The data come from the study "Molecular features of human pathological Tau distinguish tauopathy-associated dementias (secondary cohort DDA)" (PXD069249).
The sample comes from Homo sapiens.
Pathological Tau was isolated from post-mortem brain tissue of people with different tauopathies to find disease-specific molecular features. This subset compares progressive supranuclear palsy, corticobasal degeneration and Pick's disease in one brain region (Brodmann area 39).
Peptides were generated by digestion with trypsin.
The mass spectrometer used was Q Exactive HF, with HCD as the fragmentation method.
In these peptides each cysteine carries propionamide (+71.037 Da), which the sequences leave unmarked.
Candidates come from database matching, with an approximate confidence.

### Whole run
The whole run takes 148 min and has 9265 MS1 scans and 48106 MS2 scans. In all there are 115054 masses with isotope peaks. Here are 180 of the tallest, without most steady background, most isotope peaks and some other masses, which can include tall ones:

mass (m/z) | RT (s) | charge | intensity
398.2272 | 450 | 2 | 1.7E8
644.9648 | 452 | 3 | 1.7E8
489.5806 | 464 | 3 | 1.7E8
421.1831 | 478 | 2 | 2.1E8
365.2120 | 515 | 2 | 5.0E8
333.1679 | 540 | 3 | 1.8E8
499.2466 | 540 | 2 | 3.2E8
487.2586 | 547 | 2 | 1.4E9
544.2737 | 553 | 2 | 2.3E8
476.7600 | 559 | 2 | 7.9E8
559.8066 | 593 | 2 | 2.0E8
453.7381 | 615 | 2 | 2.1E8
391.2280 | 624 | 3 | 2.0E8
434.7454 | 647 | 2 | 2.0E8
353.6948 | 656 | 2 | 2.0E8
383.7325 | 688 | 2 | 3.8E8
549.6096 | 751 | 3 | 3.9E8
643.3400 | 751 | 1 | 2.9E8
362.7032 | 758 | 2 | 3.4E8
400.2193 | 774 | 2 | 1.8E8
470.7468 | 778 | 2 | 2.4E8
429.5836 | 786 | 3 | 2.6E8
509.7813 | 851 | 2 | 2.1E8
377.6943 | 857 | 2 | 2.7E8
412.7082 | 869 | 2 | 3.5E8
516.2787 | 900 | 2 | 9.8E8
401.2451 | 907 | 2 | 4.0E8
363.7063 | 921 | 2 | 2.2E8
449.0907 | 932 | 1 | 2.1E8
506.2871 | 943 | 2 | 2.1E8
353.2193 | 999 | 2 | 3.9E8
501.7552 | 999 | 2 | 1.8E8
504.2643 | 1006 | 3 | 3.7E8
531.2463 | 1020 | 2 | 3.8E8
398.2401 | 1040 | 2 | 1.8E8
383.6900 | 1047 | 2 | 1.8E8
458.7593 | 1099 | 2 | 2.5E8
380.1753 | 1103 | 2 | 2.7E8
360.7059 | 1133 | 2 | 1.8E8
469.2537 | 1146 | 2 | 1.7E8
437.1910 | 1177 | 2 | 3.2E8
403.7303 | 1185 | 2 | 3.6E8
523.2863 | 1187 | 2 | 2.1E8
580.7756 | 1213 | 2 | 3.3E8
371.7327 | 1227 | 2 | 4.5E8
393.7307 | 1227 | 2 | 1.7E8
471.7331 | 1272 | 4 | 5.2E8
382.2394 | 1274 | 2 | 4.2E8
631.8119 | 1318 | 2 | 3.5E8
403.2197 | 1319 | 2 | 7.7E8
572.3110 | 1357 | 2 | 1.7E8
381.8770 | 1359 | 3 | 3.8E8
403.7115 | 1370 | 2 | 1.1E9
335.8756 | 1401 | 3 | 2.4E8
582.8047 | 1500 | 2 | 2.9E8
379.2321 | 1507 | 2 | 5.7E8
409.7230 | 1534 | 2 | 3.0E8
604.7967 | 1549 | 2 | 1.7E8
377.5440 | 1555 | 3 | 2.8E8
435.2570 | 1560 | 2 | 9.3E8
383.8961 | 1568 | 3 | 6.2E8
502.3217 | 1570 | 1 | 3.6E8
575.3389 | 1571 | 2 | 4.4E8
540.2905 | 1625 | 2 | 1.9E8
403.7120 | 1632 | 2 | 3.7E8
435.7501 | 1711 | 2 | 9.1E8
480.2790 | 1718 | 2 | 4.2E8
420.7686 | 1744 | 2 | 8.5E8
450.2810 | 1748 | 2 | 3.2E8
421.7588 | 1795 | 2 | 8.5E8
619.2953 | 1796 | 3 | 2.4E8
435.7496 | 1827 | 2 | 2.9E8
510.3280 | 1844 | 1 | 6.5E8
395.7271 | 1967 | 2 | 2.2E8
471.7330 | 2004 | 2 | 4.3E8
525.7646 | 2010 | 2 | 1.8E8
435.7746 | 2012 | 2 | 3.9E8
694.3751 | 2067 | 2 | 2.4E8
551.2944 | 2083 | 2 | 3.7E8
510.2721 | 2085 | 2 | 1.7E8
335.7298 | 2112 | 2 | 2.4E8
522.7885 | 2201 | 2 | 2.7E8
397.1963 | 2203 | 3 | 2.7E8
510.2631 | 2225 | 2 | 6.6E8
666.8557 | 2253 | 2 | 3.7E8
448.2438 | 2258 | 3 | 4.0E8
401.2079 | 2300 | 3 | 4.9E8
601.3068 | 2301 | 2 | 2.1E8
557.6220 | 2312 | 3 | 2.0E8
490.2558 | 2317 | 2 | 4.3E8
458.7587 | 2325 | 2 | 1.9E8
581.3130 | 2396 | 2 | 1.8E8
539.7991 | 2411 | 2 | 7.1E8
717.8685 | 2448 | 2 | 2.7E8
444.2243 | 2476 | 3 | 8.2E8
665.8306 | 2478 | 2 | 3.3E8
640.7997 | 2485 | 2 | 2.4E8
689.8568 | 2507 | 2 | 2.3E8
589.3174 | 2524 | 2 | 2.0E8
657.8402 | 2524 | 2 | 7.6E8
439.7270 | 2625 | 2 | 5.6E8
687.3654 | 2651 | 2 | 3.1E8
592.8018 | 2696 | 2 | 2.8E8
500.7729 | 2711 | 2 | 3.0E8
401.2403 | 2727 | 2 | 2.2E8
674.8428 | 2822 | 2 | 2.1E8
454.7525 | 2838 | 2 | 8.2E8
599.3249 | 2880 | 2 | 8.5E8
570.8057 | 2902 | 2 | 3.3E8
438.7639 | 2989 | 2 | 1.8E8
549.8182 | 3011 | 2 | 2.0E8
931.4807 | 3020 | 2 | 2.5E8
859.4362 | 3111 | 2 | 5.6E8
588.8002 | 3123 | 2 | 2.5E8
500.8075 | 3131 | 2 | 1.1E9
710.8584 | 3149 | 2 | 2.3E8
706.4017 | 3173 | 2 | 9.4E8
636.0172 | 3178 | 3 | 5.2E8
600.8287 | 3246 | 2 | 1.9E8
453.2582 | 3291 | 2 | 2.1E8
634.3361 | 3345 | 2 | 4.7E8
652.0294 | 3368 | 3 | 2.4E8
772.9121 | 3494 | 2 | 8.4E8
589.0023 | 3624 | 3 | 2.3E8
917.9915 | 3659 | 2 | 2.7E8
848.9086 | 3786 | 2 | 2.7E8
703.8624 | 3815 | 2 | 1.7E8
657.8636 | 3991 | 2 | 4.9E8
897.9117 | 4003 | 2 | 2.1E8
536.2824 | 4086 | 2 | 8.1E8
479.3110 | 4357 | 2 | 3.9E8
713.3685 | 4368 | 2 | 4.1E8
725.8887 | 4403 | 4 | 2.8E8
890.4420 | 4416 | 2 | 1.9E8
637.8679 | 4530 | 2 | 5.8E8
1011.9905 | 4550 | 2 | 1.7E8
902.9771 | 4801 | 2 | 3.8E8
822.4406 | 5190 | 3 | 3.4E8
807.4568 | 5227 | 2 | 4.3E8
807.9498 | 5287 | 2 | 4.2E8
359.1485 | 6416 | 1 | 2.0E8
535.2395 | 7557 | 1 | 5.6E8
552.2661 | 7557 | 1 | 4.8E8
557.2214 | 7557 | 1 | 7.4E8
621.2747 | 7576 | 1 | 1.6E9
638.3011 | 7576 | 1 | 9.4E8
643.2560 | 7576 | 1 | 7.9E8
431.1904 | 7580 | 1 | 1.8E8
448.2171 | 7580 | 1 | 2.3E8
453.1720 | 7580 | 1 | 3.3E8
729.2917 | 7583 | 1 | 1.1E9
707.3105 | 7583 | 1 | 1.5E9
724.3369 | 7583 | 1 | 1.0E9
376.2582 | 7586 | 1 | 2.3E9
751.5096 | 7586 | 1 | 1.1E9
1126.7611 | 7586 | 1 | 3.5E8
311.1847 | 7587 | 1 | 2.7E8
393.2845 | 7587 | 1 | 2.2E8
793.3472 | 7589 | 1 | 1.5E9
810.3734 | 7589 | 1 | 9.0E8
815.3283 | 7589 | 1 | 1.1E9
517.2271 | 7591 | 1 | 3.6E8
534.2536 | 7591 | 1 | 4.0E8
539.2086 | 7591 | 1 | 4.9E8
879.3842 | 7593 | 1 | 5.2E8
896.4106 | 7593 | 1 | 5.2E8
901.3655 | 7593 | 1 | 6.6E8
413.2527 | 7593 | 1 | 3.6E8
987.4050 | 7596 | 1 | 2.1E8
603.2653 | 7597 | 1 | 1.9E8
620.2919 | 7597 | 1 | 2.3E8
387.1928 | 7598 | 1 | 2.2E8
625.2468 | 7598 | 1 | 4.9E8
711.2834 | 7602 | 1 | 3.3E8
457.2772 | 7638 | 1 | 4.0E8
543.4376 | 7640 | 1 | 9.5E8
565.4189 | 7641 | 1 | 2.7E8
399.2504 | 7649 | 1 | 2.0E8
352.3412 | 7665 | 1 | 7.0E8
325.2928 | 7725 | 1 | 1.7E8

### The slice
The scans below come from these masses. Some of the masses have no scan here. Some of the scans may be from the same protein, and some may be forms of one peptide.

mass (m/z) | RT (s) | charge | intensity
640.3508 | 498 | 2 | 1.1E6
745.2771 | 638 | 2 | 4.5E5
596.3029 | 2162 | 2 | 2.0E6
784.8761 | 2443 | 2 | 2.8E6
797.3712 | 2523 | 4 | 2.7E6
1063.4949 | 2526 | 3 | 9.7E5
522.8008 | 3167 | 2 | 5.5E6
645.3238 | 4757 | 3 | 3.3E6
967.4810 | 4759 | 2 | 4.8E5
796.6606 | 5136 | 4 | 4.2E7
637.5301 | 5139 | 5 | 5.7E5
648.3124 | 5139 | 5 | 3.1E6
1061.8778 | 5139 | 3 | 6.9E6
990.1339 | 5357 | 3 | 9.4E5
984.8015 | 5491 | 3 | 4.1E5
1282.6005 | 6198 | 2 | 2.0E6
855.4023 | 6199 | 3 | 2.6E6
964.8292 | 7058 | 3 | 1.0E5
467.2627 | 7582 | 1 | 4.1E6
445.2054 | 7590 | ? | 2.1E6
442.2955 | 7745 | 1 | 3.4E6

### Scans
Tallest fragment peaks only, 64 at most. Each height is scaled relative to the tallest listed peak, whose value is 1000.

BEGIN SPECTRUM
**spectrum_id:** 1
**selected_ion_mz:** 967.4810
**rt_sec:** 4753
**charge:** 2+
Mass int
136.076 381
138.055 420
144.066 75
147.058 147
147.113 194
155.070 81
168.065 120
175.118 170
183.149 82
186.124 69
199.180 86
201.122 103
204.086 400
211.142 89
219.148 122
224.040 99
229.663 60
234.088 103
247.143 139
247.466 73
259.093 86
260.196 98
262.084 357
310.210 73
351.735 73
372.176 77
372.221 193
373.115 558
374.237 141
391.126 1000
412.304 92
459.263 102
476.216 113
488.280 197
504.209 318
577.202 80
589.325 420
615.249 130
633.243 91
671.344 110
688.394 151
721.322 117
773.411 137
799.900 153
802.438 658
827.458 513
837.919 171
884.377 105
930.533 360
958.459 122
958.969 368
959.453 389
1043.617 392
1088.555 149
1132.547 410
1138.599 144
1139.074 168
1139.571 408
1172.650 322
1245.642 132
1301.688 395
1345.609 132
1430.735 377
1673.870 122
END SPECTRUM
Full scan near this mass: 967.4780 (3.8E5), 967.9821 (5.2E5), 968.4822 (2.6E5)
Ion assignments: 147.113 y1 +K | 260.196 y2 +L | 374.237 y3 +N | 488.280 y4 +N | 589.325 y5 +T | 688.394 y6 +V | 802.438 y7 +N | 930.533 y8 +K | 1043.617 y9 +L | 1172.650 y10 +E | 1301.688 y11 +E | 1430.735 y12 +E | 262.084 b2 +CS | 391.126 b3 +E | 504.209 b4 +L | 633.243 b5 +E | 1345.609 b11 | 373.115 b3-H2O | 615.249 b5-H2O | 147.058 a1 | 234.088 a2 | 476.216 a4 | 958.459 prec-H2O++ | 958.969 prec-NH3++ | 201.122 int VT | 259.093 int EE | 372.176 int ELE
What it could be:
1. CSELEEELKNVTNNLK - 99%

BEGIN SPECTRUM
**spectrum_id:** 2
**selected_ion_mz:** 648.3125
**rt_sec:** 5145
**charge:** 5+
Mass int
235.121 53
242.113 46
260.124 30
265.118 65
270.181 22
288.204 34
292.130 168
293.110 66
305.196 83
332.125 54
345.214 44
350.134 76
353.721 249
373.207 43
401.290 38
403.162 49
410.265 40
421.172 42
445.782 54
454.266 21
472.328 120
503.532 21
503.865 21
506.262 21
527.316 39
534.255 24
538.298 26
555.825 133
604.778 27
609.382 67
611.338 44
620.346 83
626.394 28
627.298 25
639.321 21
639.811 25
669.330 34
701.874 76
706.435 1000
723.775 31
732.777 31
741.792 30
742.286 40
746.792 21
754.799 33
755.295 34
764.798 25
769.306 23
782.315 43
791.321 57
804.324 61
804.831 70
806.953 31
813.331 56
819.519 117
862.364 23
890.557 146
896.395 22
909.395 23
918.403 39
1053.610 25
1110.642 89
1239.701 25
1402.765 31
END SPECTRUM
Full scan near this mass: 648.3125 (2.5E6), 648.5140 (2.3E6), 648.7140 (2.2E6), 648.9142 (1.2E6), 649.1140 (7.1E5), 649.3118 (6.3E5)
Ion assignments: 288.204 y2 +LR | 401.290 y3 +I | 472.328 y4 +A | 609.382 y5 +H | 305.196 y5++ | 706.435 y6 +P | 353.721 y6++ | 819.519 y7 +L | 410.265 y7++ | 890.557 y8 +A | 445.782 y8++ | 1053.610 y9 +Y | 527.316 y9++ | 1110.642 y10 +G | 555.825 y10++ | 1239.701 y11 +E | 620.346 y11++ | 1402.765 y12 +Y | 701.874 y12++ | 806.953 y14++ +PI | 538.298 y14+++ | 260.124 b3 +TTG | 373.207 b4 +I | 813.331 b16++ | 918.403 b18++ +PI | 345.214 y6-NH3++ | 611.338 y11-H2O++ | 242.113 b3-H2O | 454.266 b5-H2O | 754.799 b15-H2O++ | 909.395 b18-H2O++ | 235.121 int PH | 270.181 int GIV | 292.130 int GYA | 332.125 int YEG-H2O | 350.134 int YEG | 421.172 int EGYA | 755.295 b15-H2O++ isotope
What it could be:
1. TTGIVM[+15.9949]DSGDGVTHTVPIYEGYALPHAILR plus a calcium ion in place of two protons (+37.947 Da), site not determined - 40%

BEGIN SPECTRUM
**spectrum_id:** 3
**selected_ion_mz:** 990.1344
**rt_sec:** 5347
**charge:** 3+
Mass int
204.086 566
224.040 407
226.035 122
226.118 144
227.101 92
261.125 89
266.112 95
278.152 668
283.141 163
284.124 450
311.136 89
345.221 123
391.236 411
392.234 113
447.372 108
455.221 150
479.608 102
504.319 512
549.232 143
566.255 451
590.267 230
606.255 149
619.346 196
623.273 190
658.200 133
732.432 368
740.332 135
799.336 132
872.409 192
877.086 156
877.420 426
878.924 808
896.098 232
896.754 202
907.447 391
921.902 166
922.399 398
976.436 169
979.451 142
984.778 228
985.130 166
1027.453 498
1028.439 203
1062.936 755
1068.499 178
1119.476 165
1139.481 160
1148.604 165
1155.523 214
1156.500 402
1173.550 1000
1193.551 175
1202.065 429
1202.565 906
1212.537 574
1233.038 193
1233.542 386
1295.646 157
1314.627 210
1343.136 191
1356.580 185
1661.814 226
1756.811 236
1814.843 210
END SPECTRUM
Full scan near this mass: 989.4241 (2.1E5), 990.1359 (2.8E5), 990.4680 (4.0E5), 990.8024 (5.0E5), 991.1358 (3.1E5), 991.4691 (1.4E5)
Ion assignments: 278.152 y2 +MK | 391.236 y3 +I | 504.319 y4 +I | 619.346 y5 +D | 732.432 y6 +L | 1148.604 y9 +CEI | 878.924 y15++ | 907.447 y16++ +G | 1068.499 y19++ +GHQ | 1173.550 y21++ +PP[+15.9949] | 1202.065 y22++ +G | 1314.627 y24++ +PQ | 1343.136 y25++ +G | 284.124 b3 +GPE | 566.255 b6 +GPQ | 623.273 b7 +G | 1027.453 b11 | 1155.523 b12 +Q | 1212.537 b13 +G | 740.332 b16++ +PP[+15.9949]G | 1233.038 b24++ | 261.125 y2-NH3 | 1193.551 y22-NH3++ | 266.112 b3-H2O | 549.232 b6-NH3 | 606.255 b7-NH3 | 226.118 int PQ | 227.101 int PE | 283.141 int GPQ | 590.267 int PP[+15.9949]GHQG | 1202.565 y22++ isotope | 1233.542 b24++ isotope
What it could be:
1. GPEGPQGPP[+15.9949]GHQGPP[+15.9949]GPDECEILDIIMK - 65%

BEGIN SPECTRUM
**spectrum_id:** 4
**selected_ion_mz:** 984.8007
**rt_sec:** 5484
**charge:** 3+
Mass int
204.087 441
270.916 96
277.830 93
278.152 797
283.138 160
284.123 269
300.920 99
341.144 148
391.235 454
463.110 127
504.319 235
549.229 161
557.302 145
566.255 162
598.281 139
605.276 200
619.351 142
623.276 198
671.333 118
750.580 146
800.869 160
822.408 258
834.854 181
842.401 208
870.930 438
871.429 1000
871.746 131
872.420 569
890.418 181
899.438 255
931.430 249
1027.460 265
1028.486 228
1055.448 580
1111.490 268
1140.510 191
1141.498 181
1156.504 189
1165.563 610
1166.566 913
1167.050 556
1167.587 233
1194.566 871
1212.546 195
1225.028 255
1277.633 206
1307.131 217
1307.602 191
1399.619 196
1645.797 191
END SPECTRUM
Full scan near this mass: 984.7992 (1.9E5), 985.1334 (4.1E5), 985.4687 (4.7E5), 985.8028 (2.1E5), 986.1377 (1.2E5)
Ion assignments: 278.152 y2 +MK | 391.235 y3 +I | 504.319 y4 +I | 619.351 y5 +D | 1277.633 y10 | 822.408 y14++ | 870.930 y15++ +P | 899.438 y16++ +G | 1165.563 y21++ | 284.123 b3 +GPE | 341.144 b4 +G | 566.255 b6 +PQ | 623.276 b7 +G | 1027.460 b11 | 1212.546 b13 +QG | 1225.028 b24++ | 549.229 b6-NH3 | 283.138 int GPQ
What it could be:
1. GPEGPQGPP[+15.9949]GHQGPPGPDECEILDIIMK - 35%

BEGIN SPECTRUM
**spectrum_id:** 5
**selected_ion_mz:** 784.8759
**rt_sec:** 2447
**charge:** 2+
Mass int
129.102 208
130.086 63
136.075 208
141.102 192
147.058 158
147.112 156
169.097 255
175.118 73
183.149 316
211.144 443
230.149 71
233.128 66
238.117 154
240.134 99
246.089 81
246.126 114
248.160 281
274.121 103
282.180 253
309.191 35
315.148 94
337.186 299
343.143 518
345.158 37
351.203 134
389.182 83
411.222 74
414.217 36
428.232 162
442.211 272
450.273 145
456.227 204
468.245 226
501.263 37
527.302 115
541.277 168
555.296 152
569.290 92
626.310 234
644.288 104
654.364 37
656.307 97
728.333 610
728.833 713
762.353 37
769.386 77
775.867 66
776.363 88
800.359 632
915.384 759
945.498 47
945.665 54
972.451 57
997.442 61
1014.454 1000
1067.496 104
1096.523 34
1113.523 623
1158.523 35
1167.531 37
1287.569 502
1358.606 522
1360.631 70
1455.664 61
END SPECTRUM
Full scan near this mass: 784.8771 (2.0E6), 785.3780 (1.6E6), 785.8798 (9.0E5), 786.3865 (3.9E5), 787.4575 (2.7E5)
Ion assignments: 147.112 y1 +K | 248.160 y2 +T | 411.222 y3 +Y | 468.245 y4 +G | 569.290 y5 +T | 626.310 y6 +G | 800.359 y7 +C | 915.384 y8 +D | 1014.454 y9 +V | 1113.523 y10 +V | 1287.569 y11 +C | 644.288 y11++ | 1358.606 y12 +A | 1455.664 y13 +P | 728.333 y13++ | 211.144 b2 +LP | 282.180 b3 +A | 456.227 b4 +C | 555.296 b5 +V | 654.364 b6 +V | 769.386 b7 +D | 1158.523 b11 | 129.102 y1-H2O | 130.086 y1-NH3 | 230.149 y2-H2O | 183.149 a2 | 428.232 a4 | 527.302 a5 | 775.867 prec-H2O++ | 776.363 prec-NH3++ | 141.102 int PA-CO | 169.097 int PA | 246.089 int AC | 246.126 int CV-CO | 274.121 int CV | 343.143 int PAC | 345.158 int ACV | 442.211 int PACV | 541.277 int PACVV | 656.307 int PACVVD | 136.075 immonium Y | 728.833 y13++ isotope
What it could be:
1. LPACVVDCGTGYTK - 99%

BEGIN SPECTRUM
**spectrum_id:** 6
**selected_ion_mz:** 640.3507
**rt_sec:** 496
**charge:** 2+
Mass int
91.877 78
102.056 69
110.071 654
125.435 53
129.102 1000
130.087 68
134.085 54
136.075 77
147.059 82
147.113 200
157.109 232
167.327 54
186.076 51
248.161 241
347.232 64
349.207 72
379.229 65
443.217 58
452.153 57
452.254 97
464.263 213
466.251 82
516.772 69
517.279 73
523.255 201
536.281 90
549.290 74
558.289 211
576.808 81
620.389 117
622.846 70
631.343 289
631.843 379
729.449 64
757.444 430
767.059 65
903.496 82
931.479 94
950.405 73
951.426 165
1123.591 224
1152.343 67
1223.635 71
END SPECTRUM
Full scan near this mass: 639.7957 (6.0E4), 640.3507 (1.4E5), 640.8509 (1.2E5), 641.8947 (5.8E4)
Ion assignments: 147.113 y1 +K | 248.161 y2 +T | 349.207 y3 +T | 523.255 y4 +C | 1123.591 y10 | 620.389 b6 | 757.444 b7 +H | 379.229 b7++ | 931.479 b8 +C | 466.251 b8++ | 516.772 b9++ +T | 129.102 y1-H2O | 130.087 y1-NH3 | 558.289 b10-H2O++ | 729.449 a7 | 903.496 a8 | 631.343 prec-H2O++ | 631.843 prec-NH3++ | 110.071 immonium H
What it could be:
1. RPPGVLHCTTK - 99%

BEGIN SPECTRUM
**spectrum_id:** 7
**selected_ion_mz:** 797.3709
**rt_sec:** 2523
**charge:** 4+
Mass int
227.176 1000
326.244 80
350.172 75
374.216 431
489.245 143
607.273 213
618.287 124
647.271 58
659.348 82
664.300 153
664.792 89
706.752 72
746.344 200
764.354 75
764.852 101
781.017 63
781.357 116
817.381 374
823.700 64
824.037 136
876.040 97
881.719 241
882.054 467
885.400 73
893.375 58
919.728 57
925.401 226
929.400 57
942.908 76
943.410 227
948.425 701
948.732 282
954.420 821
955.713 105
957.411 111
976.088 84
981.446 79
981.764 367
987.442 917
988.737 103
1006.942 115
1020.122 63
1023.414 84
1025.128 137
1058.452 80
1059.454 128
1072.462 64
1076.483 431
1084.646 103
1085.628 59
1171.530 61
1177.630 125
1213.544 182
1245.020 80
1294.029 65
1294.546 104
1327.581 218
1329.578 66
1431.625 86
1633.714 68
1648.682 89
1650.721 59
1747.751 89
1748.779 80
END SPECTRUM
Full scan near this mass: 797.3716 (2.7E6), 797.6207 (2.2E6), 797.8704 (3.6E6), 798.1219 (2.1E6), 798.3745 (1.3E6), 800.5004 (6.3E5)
Ion assignments: 374.216 y3 +AQR | 489.245 y4 +D | 618.287 y5 +E | 746.344 y6 +Q | 817.381 y7 +A | 948.425 y8 +M | 1076.483 y9 +Q | 1213.544 y10 +H | 607.273 y10++ | 1327.581 y11 +N | 664.300 y11++ | 764.354 y13++ +SI | 885.400 y15++ +NQ | 781.017 y20+++ | 823.700 y21+++ +Q | 881.719 y22+++ +C | 925.401 y23+++ +M | 954.420 y24+++ +S | 987.442 y25+++ +V | 1025.128 y26+++ +L | 227.176 b2 +LL | 326.244 b3 +V | 1059.454 y9-NH3 | 764.852 y13++ isotope | 781.357 y20+++ isotope | 824.037 y21+++ isotope | 882.054 y22+++ isotope
What it could be:
1. LLVSMCQGNRDENQSINHQMAQEDAQR - 99%

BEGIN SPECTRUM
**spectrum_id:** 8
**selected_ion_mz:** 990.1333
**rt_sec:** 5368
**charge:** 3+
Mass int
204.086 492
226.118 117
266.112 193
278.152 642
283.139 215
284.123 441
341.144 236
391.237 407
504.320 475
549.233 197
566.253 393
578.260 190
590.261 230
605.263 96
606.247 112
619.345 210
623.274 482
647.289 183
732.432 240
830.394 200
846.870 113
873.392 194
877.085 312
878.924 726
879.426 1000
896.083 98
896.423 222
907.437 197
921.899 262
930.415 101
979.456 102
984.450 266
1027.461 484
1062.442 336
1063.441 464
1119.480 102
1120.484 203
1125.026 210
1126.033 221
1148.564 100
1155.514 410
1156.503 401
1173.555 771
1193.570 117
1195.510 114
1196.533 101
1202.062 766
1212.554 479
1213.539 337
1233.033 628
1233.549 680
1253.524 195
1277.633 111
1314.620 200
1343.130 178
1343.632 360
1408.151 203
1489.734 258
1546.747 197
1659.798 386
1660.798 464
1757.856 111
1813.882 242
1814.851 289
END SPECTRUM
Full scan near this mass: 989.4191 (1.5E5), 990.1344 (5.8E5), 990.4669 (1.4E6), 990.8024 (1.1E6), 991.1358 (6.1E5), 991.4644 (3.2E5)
Ion assignments: 278.152 y2 +MK | 391.237 y3 +I | 504.320 y4 +I | 619.345 y5 +D | 732.432 y6 +L | 1277.633 y10 | 1489.734 y12 +PD | 1546.747 y13 +G | 1659.798 y14 +P[+15.9949] | 830.394 y14++ | 878.924 y15++ +P | 1813.882 y16 +G | 907.437 y16++ | 1125.026 y20++ | 1173.555 y21++ +P | 1202.062 y22++ +G | 1314.620 y24++ +PQ | 1343.130 y25++ +G | 284.123 b3 +GPE | 341.144 b4 +G | 566.253 b6 +PQ | 623.274 b7 +G | 1027.461 b11 | 1155.514 b12 +Q | 578.260 b12++ | 1062.442 b21++ | 1233.033 b24++ +ILD | 266.112 b3-H2O | 549.233 b6-NH3 | 605.263 b7-H2O | 606.247 b7-NH3 | 1195.510 b13-NH3 | 984.450 prec-NH3+++ | 226.118 int PQ | 283.139 int GPQ | 590.261 int PP[+15.9949]GHQG | 879.426 y15++ isotope | 1343.632 y25++ isotope | 1660.798 y14 isotope
What it could be:
1. GPEGPQGPP[+15.9949]GHQGPP[+15.9949]GPDECEILDIIMK - 70%

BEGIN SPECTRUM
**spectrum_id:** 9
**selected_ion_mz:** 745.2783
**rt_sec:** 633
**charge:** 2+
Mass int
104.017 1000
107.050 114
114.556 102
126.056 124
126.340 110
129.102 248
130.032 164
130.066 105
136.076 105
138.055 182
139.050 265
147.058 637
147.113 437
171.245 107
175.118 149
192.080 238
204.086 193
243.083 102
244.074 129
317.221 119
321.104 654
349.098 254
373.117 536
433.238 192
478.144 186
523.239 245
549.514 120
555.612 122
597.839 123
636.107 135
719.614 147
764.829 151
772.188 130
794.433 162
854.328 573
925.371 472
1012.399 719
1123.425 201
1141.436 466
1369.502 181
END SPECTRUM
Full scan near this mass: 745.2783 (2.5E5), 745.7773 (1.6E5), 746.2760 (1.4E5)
Ion assignments: 147.113 y1 +K | 523.239 y4 +CMA | 854.328 y7 +SED | 925.371 y8 +A | 1012.399 y9 +S | 1141.436 y10 +E | 349.098 b2 +CC | 478.144 b3 +E | 129.102 y1-H2O | 1123.425 y10-H2O | 147.058 a1 | 321.104 a2
What it could be:
1. CCESASEDCMAK - 99%

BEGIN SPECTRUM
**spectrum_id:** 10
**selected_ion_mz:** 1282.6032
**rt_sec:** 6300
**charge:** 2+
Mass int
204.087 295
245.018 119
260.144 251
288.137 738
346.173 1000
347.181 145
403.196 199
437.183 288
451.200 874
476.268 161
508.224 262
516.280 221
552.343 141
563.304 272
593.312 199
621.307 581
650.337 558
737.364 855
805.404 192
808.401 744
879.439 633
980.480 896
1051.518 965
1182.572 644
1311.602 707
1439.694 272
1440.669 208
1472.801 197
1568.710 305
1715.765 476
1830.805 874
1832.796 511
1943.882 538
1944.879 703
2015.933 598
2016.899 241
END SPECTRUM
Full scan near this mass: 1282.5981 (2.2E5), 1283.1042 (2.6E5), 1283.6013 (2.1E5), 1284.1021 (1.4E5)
Ion assignments: 476.268 y4 | 563.304 y5 +S | 650.337 y6 +S | 737.364 y7 +S | 808.401 y8 +A | 879.439 y9 +A | 980.480 y10 +T | 1051.518 y11 +A | 1182.572 y12 +M | 1311.602 y13 +E | 1439.694 y14 +Q | 1568.710 y15 +E | 1715.765 y16 +F | 1830.805 y17 +D | 1943.882 y18 +L | 288.137 b2 +LC | 451.200 b3 +Y | 621.307 b5 +VA | 260.144 a2 | 593.312 a5 | 437.183 int CYV | 508.224 int CYVA | 1944.879 y18 isotope
What it could be:
1. LCYVALDFEQEMATAASSSSLEK - 99%

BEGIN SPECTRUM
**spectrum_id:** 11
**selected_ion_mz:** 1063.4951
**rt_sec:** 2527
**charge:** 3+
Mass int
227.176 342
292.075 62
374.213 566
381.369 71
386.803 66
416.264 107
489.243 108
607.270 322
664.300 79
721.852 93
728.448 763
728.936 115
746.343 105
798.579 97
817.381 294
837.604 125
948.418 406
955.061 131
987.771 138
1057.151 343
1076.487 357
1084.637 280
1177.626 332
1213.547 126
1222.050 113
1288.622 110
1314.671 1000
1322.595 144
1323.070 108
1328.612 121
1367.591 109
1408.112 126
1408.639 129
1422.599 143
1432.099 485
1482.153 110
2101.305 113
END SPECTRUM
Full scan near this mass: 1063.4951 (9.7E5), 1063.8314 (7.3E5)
Ion assignments: 374.213 y3 +AQR | 489.243 y4 +D | 746.343 y6 +QE | 817.381 y7 +A | 948.418 y8 +M | 1076.487 y9 +Q | 1213.547 y10 +H | 607.270 y10++ | 664.300 y11++ +N | 227.176 b2 +LL | 1288.622 b11 | 1422.599 y24-NH3++ | 1057.151 prec-NH3+++
What it could be:
1. LLVSMCQGNRDENQSINHQMAQEDAQR selected as M+2 - 85%

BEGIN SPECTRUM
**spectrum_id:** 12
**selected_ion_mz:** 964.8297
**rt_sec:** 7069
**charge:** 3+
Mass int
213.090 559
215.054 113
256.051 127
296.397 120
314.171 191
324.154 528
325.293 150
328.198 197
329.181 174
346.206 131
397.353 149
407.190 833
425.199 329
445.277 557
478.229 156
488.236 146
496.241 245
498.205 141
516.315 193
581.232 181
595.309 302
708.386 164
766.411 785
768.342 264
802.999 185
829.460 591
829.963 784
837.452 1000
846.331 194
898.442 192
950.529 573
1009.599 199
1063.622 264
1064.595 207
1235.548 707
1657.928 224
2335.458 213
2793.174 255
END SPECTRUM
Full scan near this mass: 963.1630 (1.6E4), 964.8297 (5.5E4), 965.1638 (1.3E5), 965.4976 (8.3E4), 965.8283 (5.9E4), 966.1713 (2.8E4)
Ion assignments: 346.206 y3 +QAK | 445.277 y4 +V | 516.315 y5 +A | 766.411 y7 +SY | 837.452 y8 +A | 950.529 y9 +L | 1063.622 y10 +L | 1657.928 y16 | 829.460 y16++ | 314.171 b3 +EAI | 898.442 b8 | 1235.548 b10 +YC | 328.198 y3-H2O | 329.181 y3-NH3 | 768.342 b7-NH3 | 324.154 int PPE | 496.241 int PPETA | 498.205 int CPPE | 595.309 int PPETAV | 829.963 y16++ isotope
What it could be:
1. EAILNDEIYCPPETAVLLASYAVQAK - 90%

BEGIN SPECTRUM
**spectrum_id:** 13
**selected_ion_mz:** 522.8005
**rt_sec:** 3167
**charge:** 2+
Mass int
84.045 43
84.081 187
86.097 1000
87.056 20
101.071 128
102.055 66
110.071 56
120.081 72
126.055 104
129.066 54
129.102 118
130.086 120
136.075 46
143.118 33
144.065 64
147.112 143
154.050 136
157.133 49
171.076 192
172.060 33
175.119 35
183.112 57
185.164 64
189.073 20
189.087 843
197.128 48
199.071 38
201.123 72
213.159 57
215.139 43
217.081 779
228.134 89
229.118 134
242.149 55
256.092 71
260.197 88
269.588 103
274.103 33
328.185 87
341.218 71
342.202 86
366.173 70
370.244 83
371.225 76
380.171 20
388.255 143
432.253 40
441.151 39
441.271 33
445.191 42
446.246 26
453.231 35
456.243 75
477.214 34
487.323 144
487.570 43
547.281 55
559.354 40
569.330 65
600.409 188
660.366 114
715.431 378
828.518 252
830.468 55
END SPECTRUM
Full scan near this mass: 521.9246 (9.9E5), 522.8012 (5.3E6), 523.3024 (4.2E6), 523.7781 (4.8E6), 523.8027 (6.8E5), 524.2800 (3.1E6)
Ion assignments: 147.112 y1 +K | 260.197 y2 +I | 388.255 y3 +Q | 487.323 y4 +V | 600.409 y5 +L | 715.431 y6 +D | 828.518 y7 +I | 217.081 b2 +SE | 445.191 b4 +ID | 129.102 y1-H2O | 130.086 y1-NH3 | 370.244 y3-H2O | 371.225 y3-NH3 | 199.071 b2-H2O | 189.087 a2 | 185.164 int LV-CO | 201.123 int ID-CO | 213.159 int LV | 228.134 int VQ | 229.118 int ID | 242.149 int QI | 328.185 int DLV | 341.218 int LVQ | 342.202 int IDL | 441.271 int IDLV | 456.243 int DLVQ | 84.045 immonium E-H2O | 84.081 immonium K-NH3 | 86.097 immonium L/I | 101.071 immonium Q | 102.055 immonium E
What it could be:
1. SEIDLVQIK - 99%

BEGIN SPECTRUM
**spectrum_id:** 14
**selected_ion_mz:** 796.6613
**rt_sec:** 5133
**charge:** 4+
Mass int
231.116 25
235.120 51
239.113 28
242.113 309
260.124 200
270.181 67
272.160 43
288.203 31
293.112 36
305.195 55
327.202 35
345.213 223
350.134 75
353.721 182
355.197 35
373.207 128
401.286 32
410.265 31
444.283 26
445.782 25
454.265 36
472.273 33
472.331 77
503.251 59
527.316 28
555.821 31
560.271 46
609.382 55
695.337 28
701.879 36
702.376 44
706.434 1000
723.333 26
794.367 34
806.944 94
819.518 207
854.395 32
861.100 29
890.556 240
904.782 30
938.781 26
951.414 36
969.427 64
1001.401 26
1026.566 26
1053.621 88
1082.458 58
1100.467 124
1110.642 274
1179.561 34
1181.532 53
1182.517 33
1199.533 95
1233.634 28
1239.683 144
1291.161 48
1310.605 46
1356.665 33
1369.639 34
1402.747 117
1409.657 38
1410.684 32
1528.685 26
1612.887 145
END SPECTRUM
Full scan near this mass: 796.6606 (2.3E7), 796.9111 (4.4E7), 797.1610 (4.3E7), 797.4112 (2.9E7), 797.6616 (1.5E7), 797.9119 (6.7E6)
Ion assignments: 288.203 y2 +LR | 401.286 y3 +I | 609.382 y5 +HA | 305.195 y5++ | 706.434 y6 +P | 353.721 y6++ | 819.518 y7 +L | 410.265 y7++ | 890.556 y8 +A | 445.782 y8++ | 1053.621 y9 +Y | 527.316 y9++ | 1110.642 y10 +G | 555.821 y10++ | 1239.683 y11 +E | 1402.747 y12 +Y | 701.879 y12++ | 1612.887 y14 +PI | 806.944 y14++ | 1233.634 y23++ | 1291.161 y24++ +D | 861.100 y24+++ | 260.124 b3 +TTG | 373.207 b4 +I | 472.273 b5 +V | 242.113 b3-H2O | 355.197 b4-H2O | 454.265 b5-H2O | 345.213 a4 | 444.283 a5 | 231.116 int VM | 235.120 int PH | 239.113 int TH | 270.181 int GIV | 272.160 int TGI | 293.112 int YE | 350.134 int YEG | 503.251 int PIYE | 560.271 int PIYEG | 723.333 int PIYEGY | 702.376 y12++ isotope
What it could be:
1. TTGIVMDSGDGVTHTVPIYEGYALPHAILR - 99%

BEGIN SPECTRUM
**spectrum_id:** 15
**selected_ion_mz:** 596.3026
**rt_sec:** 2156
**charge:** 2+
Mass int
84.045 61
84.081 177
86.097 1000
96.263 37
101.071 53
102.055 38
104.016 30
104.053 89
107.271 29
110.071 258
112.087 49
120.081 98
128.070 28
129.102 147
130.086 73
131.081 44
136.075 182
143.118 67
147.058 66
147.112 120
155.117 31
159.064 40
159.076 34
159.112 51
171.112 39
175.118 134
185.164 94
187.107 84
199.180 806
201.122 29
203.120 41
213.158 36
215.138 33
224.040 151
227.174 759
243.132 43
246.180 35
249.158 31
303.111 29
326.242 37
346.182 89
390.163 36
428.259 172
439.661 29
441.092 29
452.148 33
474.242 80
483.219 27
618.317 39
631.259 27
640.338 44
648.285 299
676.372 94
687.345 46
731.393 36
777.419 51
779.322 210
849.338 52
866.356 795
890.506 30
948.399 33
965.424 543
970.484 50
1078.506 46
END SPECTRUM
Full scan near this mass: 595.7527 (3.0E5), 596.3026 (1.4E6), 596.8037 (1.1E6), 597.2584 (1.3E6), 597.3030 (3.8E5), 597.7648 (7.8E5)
Ion assignments: 175.118 y1 +R | 346.182 y3 +GN | 474.242 y4 +Q | 648.285 y5 +C | 779.322 y6 +M | 390.163 y6++ | 866.356 y7 +S | 965.424 y8 +V | 483.219 y8++ | 1078.506 y9 +L | 227.174 b2 +LL | 326.242 b3 +V | 631.259 y5-NH3 | 849.338 y7-NH3 | 948.399 y8-NH3 | 199.180 a2 | 159.112 int VS-CO | 185.164 int LV-CO | 187.107 int VS | 213.158 int LV | 303.111 int CQ | 84.045 immonium Q-NH3 | 86.097 immonium L/I | 101.071 immonium Q | 104.053 immonium M | 112.087 immonium R-NH3
What it could be:
1. LLVSMCQGNR - 99%

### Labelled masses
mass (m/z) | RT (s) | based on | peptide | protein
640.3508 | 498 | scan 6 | RPPGVLHCTTK | CNP
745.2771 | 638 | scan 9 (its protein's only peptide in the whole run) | CCESASEDCMAK | GC (rests on one peptide)
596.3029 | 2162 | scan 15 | LLVSMCQGNR | ANXA7
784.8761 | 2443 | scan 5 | LPACVVDCGTGYTK | ACTR3
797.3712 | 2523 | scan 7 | LLVSMCQGNRDENQSINHQMAQEDAQR | ANXA7
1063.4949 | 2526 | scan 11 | LLVSMCQGNRDENQSINHQMAQEDAQR selected as M+2 | ANXA7
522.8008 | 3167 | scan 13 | SEIDLVQIK | ANXA7
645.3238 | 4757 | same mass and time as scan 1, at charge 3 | CSELEEELKNVTNNLK | TPM3
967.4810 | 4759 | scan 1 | CSELEEELKNVTNNLK | TPM3
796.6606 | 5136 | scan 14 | TTGIVMDSGDGVTHTVPIYEGYALPHAILR | ACTG1 (or a close relative)
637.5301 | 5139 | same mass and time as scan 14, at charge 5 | TTGIVMDSGDGVTHTVPIYEGYALPHAILR | ACTG1 (or a close relative)
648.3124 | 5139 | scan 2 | TTGIVM[+15.9949]DSGDGVTHTVPIYEGYALPHAILR and a calcium ion in place of two protons (+37.947 Da), position not fixed by the fragments (only a guess) | ACTG1 (or a close relative), if the peptide is right
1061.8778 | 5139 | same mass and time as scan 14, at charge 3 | TTGIVMDSGDGVTHTVPIYEGYALPHAILR | ACTG1 (or a close relative)
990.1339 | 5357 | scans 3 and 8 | GPEGPQGPP[+15.9949]GHQGPP[+15.9949]GPDECEILDIIMK (uncertain) | COL6A1, if the peptide is right
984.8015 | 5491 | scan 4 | GPEGPQGPP[+15.9949]GHQGPPGPDECEILDIIMK (only a guess) | COL6A1, if the peptide is right
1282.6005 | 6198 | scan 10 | LCYVALDFEQEMATAASSSSLEK | ACTG1 (or a close relative)
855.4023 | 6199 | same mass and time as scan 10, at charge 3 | LCYVALDFEQEMATAASSSSLEK | ACTG1 (or a close relative)
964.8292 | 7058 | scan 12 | EAILNDEIYCPPETAVLLASYAVQAK | RDX
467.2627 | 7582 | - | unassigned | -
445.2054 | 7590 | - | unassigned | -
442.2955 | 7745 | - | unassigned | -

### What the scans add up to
- Scans 7, 11, 13 and 15: 3 peptides of Annexin A7 (ANXA7, P20073). These scans cover residues 322-348 and 447-455 of its 488 residues.
- Scans 10 and 14: 2 peptides of Actin, cytoplasmic 2 (ACTG1, P63261). These scans cover residues 148-177 and 216-238 of its 375 residues. Each could also come from a close relative. Scan 2 may belong here too.